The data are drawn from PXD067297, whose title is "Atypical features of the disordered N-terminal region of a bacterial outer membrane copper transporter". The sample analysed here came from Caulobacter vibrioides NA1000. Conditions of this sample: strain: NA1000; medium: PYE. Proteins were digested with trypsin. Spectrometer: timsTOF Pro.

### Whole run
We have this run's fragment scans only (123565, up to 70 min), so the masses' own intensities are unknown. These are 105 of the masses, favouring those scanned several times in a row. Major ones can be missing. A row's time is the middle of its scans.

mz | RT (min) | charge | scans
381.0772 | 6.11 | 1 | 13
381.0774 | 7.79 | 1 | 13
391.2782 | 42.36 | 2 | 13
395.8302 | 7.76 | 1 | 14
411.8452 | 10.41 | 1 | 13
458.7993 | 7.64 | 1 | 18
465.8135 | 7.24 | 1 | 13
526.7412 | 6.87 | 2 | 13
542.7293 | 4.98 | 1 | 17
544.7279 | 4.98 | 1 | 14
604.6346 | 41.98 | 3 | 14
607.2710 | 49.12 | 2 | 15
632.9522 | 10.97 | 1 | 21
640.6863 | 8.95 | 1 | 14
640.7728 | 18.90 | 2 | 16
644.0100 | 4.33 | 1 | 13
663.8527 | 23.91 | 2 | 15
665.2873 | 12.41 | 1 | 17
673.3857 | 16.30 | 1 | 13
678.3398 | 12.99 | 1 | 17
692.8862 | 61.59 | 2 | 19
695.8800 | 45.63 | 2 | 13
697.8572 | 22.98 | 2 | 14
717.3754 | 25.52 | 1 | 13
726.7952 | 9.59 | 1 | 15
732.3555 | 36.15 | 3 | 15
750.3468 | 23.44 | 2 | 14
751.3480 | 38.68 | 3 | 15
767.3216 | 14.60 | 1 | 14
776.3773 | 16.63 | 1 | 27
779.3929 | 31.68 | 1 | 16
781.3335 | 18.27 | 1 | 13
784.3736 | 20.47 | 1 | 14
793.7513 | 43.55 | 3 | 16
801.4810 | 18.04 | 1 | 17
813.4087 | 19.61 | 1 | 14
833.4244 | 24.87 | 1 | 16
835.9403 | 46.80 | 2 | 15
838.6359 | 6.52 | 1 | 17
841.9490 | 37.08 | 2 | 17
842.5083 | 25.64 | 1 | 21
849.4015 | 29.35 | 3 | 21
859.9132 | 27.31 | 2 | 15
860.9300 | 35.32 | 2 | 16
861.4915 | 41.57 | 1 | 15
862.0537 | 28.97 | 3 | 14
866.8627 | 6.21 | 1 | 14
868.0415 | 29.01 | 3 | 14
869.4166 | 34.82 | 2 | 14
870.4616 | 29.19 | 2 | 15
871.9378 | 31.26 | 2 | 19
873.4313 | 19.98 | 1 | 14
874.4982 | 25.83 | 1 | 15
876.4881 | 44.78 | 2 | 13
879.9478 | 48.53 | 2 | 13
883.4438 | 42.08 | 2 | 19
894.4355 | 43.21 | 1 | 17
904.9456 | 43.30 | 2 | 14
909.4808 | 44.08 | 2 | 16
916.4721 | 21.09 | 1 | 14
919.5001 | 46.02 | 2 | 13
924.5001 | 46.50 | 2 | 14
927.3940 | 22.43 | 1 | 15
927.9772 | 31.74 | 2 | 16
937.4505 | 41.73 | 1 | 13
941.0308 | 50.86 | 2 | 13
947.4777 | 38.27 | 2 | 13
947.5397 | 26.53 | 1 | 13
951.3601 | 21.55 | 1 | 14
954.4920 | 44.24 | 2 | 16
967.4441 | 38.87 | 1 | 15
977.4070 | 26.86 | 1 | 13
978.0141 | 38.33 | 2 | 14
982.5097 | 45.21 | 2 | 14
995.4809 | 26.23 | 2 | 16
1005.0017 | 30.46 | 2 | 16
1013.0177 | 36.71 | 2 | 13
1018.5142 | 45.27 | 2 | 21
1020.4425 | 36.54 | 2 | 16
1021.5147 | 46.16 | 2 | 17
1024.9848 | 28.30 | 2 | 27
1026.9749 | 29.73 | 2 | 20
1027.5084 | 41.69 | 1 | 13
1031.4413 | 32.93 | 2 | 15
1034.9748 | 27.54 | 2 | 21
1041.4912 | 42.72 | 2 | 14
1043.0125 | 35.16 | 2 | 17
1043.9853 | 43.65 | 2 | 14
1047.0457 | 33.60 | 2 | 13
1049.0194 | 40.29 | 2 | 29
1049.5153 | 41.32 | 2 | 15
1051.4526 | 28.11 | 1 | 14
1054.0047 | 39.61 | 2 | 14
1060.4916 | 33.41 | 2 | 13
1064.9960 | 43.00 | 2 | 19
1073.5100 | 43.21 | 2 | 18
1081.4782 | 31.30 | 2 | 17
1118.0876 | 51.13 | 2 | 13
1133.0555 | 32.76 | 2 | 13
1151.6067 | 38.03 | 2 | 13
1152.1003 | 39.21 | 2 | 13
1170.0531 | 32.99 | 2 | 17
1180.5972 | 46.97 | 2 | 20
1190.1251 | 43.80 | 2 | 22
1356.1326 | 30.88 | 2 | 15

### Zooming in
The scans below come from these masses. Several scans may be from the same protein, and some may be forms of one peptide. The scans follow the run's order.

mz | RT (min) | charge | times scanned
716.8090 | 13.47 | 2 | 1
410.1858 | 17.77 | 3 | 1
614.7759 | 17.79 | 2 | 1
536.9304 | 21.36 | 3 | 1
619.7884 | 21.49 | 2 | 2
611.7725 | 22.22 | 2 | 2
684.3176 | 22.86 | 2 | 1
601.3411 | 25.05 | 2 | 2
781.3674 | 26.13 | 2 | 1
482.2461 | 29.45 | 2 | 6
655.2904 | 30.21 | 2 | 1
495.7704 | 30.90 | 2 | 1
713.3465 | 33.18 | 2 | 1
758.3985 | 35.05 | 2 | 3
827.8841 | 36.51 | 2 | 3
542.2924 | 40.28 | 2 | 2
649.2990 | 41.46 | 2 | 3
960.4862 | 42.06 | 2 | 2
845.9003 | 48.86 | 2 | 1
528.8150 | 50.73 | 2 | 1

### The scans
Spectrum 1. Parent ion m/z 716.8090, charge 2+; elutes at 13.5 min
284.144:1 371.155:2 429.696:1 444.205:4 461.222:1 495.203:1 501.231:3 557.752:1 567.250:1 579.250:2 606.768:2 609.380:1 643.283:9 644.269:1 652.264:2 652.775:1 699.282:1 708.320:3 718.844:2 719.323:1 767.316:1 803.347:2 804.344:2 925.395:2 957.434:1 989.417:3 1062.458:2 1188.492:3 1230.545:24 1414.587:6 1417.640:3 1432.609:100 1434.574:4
Call: SDPAHSAHEGPAGAE
How sure: 99%
Peak annotations: 1432.609: prec; 1230.545: y13; 643.283: b14 2+; 444.205: y5; 501.231: y6; 989.417: b10; 925.395: y10; 606.768: y13-H2O 2+; 1062.458: y11; 579.250: b12 2+; 803.347: b8; 371.155: b4; 495.203: b10 2+; 567.250: y12 2+

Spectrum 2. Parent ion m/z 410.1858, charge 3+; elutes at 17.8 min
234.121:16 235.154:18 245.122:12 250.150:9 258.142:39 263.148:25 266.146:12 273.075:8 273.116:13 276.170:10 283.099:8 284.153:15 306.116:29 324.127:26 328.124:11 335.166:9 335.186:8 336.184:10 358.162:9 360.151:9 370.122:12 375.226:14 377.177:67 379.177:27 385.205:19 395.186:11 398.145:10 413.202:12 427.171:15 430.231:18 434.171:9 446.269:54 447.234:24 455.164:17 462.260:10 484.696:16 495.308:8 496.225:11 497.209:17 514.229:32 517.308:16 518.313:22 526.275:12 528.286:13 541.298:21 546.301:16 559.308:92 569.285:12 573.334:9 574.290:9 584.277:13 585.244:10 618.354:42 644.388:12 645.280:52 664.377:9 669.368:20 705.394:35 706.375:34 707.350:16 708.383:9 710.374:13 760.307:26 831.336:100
Call: FLHADMHSDR
How sure: 99%
Peak annotations: 831.336: y7; 377.177: y3; 645.280: y5; 514.229: y4; 760.307: y6; 324.127: internal HAD; 497.209: y4-NH3; 455.164: internal HADM; 484.696: y8 2+; 584.277: b5; 273.116: y2-NH3; 496.225: y4-H2O; 360.151: y3-NH3; 358.162: b6 2+

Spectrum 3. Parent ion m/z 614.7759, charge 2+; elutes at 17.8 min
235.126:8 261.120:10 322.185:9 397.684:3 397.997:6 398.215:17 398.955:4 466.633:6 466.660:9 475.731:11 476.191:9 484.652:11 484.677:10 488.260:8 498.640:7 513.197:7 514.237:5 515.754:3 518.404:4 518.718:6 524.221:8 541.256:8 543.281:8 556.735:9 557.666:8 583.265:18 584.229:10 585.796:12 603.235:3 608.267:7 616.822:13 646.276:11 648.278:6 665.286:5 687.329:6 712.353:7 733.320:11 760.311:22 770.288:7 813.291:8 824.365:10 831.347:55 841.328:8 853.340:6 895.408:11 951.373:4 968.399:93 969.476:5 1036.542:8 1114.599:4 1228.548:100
The same neutral mass as scan 2, at another charge and at about the same time. The peaks in common include that scan's y4, y6 and y7.
Call: FLHADMHSDR
How sure: 99%
Peak annotations: 968.399: y8; 831.347: y7; 760.311: y6; 398.215: b3; 476.191: y8-NH3 2+; 541.256: y9 2+; 518.718: b9-H2O 2+; 514.237: y4; 951.373: y8-NH3

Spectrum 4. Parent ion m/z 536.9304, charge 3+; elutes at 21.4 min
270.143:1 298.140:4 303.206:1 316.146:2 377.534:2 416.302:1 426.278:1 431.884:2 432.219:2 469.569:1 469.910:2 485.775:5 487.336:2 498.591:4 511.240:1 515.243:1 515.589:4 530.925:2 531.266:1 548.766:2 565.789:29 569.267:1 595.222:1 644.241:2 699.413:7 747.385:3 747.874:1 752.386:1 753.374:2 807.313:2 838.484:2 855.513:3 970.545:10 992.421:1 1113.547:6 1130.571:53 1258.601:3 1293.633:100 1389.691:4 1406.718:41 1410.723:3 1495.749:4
Call: DSLYC(+57.02)DRPDALKR
How sure: 99%
Peak annotations: 1293.633: y10; 1130.571: y9; 1406.718: y11; 565.789: y9 2+; 970.545: y8; 699.413: y6; 1113.547: y9-NH3; 485.775: y8 2+; 298.140: b3-H2O; 498.591: y12 3+; 1389.691: y11-NH3; 855.513: y7; 747.385: y12 2+; 432.219: y10 3+ isotope; 487.336: y4; 316.146: b3; 838.484: y7-NH3; 431.884: y10 3+; 530.925: prec-H2O 3+; 416.302: y3

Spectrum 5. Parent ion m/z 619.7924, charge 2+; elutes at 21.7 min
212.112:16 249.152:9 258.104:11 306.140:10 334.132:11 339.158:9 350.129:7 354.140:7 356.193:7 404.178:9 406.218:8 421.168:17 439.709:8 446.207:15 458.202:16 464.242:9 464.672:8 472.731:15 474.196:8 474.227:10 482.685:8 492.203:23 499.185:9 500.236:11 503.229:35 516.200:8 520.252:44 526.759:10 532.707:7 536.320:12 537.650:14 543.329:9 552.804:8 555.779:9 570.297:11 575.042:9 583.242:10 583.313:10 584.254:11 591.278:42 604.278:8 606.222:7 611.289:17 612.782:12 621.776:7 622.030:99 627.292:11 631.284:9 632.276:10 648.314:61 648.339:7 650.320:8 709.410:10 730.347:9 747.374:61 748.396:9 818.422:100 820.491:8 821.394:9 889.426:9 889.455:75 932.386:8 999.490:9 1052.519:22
Call: DAYAAVQGNAMK
How sure: 99%
Peak annotations: 818.422: y8; 889.455: y9; 747.374: y7; 648.314: y6; 520.252: y5; 591.278: b6; 503.229: y5-NH3; 492.203: b5; 1052.519: y10; 611.289: prec-NH3 2+; 421.168: b4; 446.207: y4-NH3; 526.759: y10 2+; 631.284: y6-NH3; 730.347: y7-NH3; 474.196: b5-H2O; 350.129: b3; 356.193: internal AVQG

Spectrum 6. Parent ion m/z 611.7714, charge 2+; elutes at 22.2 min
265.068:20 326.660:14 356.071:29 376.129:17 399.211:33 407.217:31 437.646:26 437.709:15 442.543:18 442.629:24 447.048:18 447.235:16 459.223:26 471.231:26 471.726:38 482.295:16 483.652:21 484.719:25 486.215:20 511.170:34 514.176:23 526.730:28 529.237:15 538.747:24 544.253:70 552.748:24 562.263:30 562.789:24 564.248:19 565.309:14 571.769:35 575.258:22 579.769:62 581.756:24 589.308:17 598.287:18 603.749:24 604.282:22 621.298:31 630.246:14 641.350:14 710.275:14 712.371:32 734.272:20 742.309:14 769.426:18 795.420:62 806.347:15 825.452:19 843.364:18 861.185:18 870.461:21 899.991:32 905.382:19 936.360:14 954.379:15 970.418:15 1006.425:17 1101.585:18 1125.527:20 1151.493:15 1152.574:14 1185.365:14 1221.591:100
Call: AVVTHGFTM(+15.99)DE
How sure: 98%
Peak annotations: 795.420: b8-H2O; 471.726: b9-H2O 2+; 511.170: y4; 712.371: b7; 407.217: b8 2+; 526.730: y9 2+; 529.237: b10-H2O 2+; 1151.493: y10; 565.309: b6

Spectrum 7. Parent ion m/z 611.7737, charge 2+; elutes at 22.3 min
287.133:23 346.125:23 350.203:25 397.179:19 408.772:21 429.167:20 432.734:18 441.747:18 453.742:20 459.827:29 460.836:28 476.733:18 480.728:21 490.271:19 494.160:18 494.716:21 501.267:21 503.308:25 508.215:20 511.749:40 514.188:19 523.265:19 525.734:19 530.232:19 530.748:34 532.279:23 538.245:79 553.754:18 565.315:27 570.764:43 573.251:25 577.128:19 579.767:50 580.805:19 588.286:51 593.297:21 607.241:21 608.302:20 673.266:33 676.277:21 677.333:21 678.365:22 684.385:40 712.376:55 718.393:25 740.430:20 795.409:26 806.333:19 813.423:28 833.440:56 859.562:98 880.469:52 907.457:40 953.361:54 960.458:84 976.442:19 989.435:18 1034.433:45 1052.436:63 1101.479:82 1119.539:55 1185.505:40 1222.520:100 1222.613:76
Call: AVVTHGFTM(+15.99)DE
How sure: 99%
Peak annotations: 960.458: b9; 538.245: b10 2+; 1052.436: y9; 712.376: b7; 953.361: y8; 1034.433: y9-H2O; 684.385: a7; 813.423: b8; 565.315: b6; 795.409: b8-H2O; 346.125: y3-CH4SO; 480.728: b9 2+; 490.271: b5-H2O

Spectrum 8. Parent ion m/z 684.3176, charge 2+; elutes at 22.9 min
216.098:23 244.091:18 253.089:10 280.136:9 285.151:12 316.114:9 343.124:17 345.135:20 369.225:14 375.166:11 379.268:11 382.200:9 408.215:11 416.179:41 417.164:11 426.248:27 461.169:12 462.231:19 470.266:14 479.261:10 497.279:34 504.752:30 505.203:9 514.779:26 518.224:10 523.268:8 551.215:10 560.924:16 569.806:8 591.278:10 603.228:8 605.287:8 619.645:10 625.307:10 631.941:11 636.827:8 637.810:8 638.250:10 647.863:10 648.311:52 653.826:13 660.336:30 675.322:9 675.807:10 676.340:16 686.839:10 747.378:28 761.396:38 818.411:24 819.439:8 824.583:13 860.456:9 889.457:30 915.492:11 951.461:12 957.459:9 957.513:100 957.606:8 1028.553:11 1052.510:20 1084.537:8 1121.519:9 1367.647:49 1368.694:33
Against scan 5, this peptide measures about 129.05 Da heavier. Recurring here: that scan's y6, y7, y8, y9 and y10.
Call: EDAYAAVQGNAMK
How sure: 90%
Peak annotations: 648.311: y6; 889.457: y9; 747.378: y7; 818.411: y8; 1052.510: y10; 461.169: b4-H2O; 675.807: prec-NH3 2+; 316.114: b3; 675.322: prec-H2O 2+

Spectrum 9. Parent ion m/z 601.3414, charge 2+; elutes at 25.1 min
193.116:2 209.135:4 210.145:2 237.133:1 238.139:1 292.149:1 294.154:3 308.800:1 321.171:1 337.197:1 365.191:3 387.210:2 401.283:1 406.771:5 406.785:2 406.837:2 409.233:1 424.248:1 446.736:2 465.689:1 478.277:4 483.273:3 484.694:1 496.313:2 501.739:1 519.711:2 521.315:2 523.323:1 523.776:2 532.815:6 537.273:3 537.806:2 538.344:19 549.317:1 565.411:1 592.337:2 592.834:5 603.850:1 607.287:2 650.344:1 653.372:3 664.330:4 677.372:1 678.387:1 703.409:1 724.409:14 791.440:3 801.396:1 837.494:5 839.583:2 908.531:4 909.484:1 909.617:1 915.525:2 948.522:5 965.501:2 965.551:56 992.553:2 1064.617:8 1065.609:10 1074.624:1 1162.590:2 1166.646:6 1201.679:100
Call: HVGALADHILR
How sure: 99%
Peak annotations: 1201.679: prec; 965.551: y9; 538.344: y4; 724.409: y6; 1064.617: y10; 532.815: y10 2+; 948.522: y9-NH3; 592.834: prec-NH3 2+; 837.494: y7; 908.531: y8; 664.330: b7; 478.277: b5; 365.191: b4; 483.273: y9 2+; 653.372: y5; 294.154: b3; 521.315: y4-NH3; 592.337: prec-H2O 2+; 337.197: a4; 401.283: y3; 801.396: b8; 549.317: b6; 237.133: b2

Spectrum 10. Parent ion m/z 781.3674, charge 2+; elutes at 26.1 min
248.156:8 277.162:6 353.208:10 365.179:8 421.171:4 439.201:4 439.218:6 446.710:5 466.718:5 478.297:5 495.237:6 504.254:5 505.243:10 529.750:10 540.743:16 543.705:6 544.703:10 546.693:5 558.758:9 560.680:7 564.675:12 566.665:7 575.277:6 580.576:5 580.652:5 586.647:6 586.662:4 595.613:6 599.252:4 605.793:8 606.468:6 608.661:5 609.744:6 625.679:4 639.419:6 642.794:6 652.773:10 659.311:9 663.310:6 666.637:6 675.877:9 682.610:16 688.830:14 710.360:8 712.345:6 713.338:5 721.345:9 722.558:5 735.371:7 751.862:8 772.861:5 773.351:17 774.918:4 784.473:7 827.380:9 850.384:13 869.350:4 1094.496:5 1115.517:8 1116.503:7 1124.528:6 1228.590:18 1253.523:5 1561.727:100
Call: ADFLGAHDPAQYEK
How sure: 99%
Peak annotations: 1561.727: prec; 1228.590: y11; 850.384: y7; 529.750: y9 2+; 827.380: b8; 1115.517: y10; 605.793: y11-H2O 2+; 735.371: y6; 712.345: b7; 439.218: y3; 575.277: b6; 772.861: prec-NH3 2+; 504.254: b5

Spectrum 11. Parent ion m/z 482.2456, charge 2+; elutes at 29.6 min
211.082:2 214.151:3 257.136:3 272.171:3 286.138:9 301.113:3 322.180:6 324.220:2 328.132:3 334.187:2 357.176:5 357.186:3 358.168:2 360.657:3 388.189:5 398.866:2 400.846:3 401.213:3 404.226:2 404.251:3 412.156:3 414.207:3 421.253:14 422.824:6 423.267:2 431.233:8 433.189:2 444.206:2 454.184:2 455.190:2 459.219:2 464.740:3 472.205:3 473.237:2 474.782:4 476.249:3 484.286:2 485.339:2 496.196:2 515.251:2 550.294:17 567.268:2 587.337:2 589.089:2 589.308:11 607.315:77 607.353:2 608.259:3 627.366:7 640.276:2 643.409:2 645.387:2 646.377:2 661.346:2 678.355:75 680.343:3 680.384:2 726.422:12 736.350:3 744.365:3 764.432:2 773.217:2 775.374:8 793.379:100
Call: GLDAGEVFR
How sure: 99%
Peak annotations: 793.379: y7; 607.315: y5; 678.355: y6; 550.294: y4; 421.253: y3; 589.308: y5-H2O; 286.138: b3; 775.374: y7-H2O; 357.176: b4; 388.189: y7-H2O 2+; 404.226: y3-NH3; 473.237: prec-H2O 2+

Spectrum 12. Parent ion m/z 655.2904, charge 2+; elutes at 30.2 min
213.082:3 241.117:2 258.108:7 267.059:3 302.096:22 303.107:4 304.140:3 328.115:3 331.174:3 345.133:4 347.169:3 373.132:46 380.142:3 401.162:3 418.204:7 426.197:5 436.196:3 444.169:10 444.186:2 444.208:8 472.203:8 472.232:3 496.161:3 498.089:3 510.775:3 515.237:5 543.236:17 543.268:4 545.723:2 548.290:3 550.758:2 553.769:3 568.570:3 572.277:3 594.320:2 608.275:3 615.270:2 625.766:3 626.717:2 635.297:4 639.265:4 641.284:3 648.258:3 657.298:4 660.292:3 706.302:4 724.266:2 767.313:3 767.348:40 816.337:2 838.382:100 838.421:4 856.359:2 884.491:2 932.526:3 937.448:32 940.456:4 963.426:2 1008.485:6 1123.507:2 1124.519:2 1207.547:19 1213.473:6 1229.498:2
Call: DADAVAYWDAGR
How sure: 99%
Peak annotations: 838.382: y7; 373.132: b4; 767.348: y6; 937.448: y8; 302.096: b3; 543.236: b6; 472.203: b5; 444.208: a5; 418.204: y4; 258.108: internal ADA; 1008.485: y9; 706.302: b7; 1124.519: y10 isotope; 1123.507: y10

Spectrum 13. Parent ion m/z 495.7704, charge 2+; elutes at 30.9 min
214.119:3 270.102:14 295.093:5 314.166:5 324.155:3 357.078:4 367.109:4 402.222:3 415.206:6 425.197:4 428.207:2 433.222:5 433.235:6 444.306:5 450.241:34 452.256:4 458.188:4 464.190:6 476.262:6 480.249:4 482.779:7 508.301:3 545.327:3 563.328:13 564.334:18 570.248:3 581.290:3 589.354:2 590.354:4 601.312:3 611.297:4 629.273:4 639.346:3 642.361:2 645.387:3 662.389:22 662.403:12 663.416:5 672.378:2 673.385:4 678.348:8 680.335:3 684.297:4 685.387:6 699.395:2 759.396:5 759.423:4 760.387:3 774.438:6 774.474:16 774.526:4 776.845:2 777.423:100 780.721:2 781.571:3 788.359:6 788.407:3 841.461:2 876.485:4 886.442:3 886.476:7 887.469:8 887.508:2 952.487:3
Call: NVDVIFQR
How sure: 99%
Peak annotations: 777.423: y6; 450.241: y3; 563.328: y4; 662.403: y5; 433.222: y3-NH3; 876.485: y7; 759.423: y6-H2O; 760.387: y6-NH3; 214.119: b2; 428.207: b4

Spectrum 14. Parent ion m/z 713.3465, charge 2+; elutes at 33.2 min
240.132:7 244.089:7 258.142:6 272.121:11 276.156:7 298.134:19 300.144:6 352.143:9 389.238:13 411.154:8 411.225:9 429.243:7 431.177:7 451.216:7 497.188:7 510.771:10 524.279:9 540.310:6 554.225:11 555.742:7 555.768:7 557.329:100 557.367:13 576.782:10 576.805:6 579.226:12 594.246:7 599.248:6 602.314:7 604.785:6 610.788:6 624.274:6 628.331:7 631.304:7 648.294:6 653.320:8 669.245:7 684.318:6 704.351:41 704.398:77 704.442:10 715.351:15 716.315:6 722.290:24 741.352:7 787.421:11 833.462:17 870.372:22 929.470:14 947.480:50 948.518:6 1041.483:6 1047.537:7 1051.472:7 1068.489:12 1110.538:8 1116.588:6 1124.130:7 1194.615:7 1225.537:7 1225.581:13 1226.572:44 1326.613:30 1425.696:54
Call: VTDYDQFPALEK
How sure: 99%
Peak annotations: 557.329: y5; 704.398: y6; 947.480: y8; 704.351: prec-H2O 2+; 1326.613: y11; 722.290: b6; 298.134: b3-H2O; 929.470: y8-H2O; 1225.581: y10; 389.238: y3; 554.225: internal YDQF; 411.225: internal PALE; 1110.538: y9; 594.246: b5; 276.156: y2; 555.768: y9 2+; 604.785: y10-NH3 2+; 540.310: y5-NH3; 258.142: y2-H2O

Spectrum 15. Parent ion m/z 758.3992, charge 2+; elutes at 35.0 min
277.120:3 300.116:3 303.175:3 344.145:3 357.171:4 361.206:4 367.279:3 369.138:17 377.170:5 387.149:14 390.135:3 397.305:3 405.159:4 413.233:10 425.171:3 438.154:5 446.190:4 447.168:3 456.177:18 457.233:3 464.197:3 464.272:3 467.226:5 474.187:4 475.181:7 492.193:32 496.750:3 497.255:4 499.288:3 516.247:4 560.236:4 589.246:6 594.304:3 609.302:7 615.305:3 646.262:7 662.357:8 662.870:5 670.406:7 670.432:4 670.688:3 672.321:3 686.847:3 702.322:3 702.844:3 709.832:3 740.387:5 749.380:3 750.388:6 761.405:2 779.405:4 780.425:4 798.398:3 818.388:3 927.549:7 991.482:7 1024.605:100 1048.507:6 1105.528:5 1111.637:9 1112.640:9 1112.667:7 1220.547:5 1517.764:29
Call: SSTESPGLSPVLDVK
How sure: 80%
Peak annotations: 1024.605: y10; 492.193: b5; 387.149: b4-H2O; 1112.640: y11 isotope; 1111.637: y11; 662.357: y13-H2O 2+; 646.262: b7; 670.406: y6; 927.549: y9; 589.246: b6; 474.187: b5-H2O; 361.206: y3; 405.159: b4; 749.380: prec-H2O 2+; 464.197: a5; 464.272: y9 2+

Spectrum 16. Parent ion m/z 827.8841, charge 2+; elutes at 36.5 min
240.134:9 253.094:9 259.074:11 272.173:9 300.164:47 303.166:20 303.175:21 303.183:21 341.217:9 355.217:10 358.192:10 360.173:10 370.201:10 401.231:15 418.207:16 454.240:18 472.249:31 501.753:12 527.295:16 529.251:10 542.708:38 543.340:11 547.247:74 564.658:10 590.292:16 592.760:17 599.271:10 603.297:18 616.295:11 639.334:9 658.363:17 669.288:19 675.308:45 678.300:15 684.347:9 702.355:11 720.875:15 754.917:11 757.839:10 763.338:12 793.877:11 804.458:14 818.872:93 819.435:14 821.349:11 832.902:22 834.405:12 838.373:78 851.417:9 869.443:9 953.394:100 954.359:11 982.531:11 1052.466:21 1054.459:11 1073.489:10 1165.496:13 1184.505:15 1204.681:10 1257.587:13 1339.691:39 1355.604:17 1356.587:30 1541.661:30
Call: LWTAMVDYQEDQR
How sure: 99%
Peak annotations: 953.394: y7; 818.872: prec-H2O 2+; 838.373: y6; 547.247: y4; 675.308: y5; 472.249: b4; 1541.661: y12; 1052.466: y8; 303.175: y2; 669.288: y11-H2O 2+; 603.297: b5; 454.240: b4-H2O; 1355.604: y11; 418.207: y3; 678.300: y11 2+; 1165.496: y9-H2O; 702.355: b6; 821.349: y6-NH3; 272.173: a2; 684.347: b6-H2O

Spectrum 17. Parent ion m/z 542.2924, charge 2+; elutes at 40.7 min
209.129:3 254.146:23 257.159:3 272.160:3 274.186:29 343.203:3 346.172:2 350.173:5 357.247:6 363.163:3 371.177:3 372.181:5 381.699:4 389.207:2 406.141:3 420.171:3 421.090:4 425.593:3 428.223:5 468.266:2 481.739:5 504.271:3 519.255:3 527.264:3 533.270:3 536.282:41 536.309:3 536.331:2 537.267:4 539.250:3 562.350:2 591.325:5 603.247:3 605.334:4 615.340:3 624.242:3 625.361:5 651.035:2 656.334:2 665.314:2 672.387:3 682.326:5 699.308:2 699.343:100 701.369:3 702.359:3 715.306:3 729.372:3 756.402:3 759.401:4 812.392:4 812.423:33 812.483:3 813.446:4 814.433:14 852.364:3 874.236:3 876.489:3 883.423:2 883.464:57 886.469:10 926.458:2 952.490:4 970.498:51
Call: LSALYFDVR
How sure: 99%
Peak annotations: 699.343: y5; 883.464: y7; 970.498: y8; 536.282: y4; 812.423: y6; 274.186: y2; 254.146: b3-H2O; 350.173: y5 2+; 372.181: y3-NH3; 682.326: y5-NH3; 952.490: y8-H2O; 272.160: b3; 257.159: y2-NH3; 519.255: y4-NH3; 539.250: internal LYFD; 389.207: y3

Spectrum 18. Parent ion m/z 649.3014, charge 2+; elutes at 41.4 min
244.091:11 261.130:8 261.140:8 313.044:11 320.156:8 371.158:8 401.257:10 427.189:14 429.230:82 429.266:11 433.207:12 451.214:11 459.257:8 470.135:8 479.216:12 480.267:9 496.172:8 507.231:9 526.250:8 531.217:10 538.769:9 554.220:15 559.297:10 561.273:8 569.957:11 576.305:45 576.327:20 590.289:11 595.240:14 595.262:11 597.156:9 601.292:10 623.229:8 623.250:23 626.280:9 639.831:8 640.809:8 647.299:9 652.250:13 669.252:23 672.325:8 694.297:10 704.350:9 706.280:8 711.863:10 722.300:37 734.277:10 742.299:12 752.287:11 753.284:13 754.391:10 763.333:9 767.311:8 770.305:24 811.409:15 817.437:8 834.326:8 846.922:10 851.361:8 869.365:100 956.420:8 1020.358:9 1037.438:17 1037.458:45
Against scan 14, this peptide measures about 128.09 Da lighter. Recurring here: that scan's b6. Moved by the same mass: that scan's y3 to 261.140 (y2 here), y5 to 429.230 (y4 here), y6 to 576.305 (y5 here).
Call: VTDYDQFPALE
How sure: 98%
Peak annotations: 869.365: b7; 429.230: y4; 576.305: y5; 1037.458: b9; 722.300: b6; 554.220: internal YDQF; 479.216: b4; 704.350: y6; 261.140: y2; 851.361: b7-H2O

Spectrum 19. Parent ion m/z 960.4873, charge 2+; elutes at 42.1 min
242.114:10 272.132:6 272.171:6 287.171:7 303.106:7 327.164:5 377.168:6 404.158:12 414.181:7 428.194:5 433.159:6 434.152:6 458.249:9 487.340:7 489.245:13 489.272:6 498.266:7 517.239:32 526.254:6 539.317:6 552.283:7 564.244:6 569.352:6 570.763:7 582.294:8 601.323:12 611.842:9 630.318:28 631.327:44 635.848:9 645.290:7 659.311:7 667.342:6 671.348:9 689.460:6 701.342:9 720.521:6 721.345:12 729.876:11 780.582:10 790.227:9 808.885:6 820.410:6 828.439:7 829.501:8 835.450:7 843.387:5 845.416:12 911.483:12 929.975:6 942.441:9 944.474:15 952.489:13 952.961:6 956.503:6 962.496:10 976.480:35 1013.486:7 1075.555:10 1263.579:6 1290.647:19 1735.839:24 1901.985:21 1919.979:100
Call: IATC(+57.02)AISGAVGTFANVDPR
How sure: 90%
Peak annotations: 976.480: y9; 517.239: b5; 630.318: b6; 1735.839: y17; 1290.647: y13; 944.474: b10; 489.245: a5; 845.416: b9; 404.158: internal ATC(+57.02)A; 1075.555: y10; 671.348: y6; 582.294: y5-H2O; 272.171: y2; 808.885: y16-H2O 2+; 428.194: b4-H2O

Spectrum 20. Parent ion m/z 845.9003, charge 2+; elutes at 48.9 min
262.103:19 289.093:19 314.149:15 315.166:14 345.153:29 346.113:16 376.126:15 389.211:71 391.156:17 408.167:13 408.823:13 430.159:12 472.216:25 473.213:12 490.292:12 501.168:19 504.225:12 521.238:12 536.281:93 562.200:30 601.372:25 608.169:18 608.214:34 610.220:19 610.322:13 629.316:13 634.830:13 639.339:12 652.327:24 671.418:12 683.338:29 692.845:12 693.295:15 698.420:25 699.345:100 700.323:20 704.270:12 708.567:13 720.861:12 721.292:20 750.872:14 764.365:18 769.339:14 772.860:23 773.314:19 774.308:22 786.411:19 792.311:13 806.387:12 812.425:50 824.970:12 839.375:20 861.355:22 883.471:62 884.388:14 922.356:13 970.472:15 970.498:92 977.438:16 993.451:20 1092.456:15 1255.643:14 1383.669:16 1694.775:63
Compared with scan 17, this peptide measures about 607.22 Da heavier. Shared peaks include scan 17's y3, y4, y5, y6, y7 and y8.
Call: FC(+57.02)QGDLSALYFDVR
How sure: 99%
Peak annotations: 699.345: y5; 536.281: y4; 970.498: y8; 389.211: y3; 883.471: y7; 812.425: y6; 608.214: b5; 683.338: y12-H2O 2+; 861.355: b8-H2O; 721.292: b6; 289.093: internal C(+57.02)Q; 1383.669: y12; 1255.643: y11; 408.167: a3; 704.270: b6-NH3

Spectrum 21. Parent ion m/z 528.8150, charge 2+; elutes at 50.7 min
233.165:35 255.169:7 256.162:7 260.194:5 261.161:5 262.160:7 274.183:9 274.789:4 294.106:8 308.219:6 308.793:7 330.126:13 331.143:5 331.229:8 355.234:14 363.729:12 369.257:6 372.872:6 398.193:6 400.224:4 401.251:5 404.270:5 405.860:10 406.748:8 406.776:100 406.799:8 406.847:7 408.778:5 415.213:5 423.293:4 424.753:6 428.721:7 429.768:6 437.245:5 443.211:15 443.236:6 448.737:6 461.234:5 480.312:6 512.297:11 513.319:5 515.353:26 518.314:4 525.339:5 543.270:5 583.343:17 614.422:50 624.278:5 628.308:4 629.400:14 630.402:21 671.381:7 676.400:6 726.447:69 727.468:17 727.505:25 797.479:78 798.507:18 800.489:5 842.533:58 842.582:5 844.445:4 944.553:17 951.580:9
Call: DVDLVLAALK
How sure: 99%
Peak annotations: 842.533: y8; 614.422: y6; 515.353: y5; 727.505: y7; 443.211: b4; 355.234: internal VLAA; 330.126: b3; 331.229: y3; 260.194: y2

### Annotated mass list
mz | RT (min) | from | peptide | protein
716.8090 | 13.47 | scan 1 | SDPAHSAHEGPAGAE | rsfS
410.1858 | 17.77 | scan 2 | FLHADMHSDR | Methyltransferase (A0A0H3C980)
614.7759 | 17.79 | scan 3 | FLHADMHSDR | Methyltransferase (A0A0H3C980)
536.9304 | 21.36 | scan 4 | DSLYC(+57.02)DRPDALKR | ileS
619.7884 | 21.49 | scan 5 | DAYAAVQGNAMK | Adenylosuccinate lyase (A0A0H3CCG5)
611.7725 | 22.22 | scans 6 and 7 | AVVTHGFTM(+15.99)DE | ileS
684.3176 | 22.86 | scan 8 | EDAYAAVQGNAMK | Adenylosuccinate lyase (A0A0H3CCG5)
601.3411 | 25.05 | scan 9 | HVGALADHILR | rsfS
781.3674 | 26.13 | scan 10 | ADFLGAHDPAQYEK | ileS
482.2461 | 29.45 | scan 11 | GLDAGEVFR | ileS
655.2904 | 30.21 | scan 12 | DADAVAYWDAGR | ileS
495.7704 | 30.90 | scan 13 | NVDVIFQR | Adenylosuccinate lyase (A0A0H3CCG5)
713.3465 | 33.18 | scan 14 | VTDYDQFPALEK | ileS
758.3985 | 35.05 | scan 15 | SSTESPGLSPVLDVK (uncertain) | rsfS, if the peptide is right
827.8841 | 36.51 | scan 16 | LWTAMVDYQEDQR | ileS
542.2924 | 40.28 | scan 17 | LSALYFDVR | ileS
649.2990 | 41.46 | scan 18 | VTDYDQFPALE | ileS
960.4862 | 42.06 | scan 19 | IATC(+57.02)AISGAVGTFANVDPR | Adenylosuccinate lyase (A0A0H3CCG5)
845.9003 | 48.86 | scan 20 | FC(+57.02)QGDLSALYFDVR | ileS
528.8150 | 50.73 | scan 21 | DVDLVLAALK | Adenylosuccinate lyase (A0A0H3CCG5)

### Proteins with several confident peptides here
- Scans 1 and 9: 2 peptides of Ribosomal silencing factor RsfS (rsfS, A0A0H3CCI2). These scans cover residues 3-17 and 75-85 of its 143 residues. Scan 15 may belong here too.
- Scans 4, 6, 7, 10, 11, 12, 14, 16, 17, 18 and 20: 10 peptides of Isoleucine--tRNA ligase (ileS, Q9AAA5). These scans cover residues 554-567, 628-638, 667-679, 715-726, 758-771, 773-785, 892-900 and 957-968 of its 969 residues.
- Scans 5, 8, 13, 19 and 21: 5 peptides of Adenylosuccinate lyase (CCNA_02572, A0A0H3CCG5). These scans cover residues 119-128, 178-196, 372-384 and 423-430 of its 436 residues.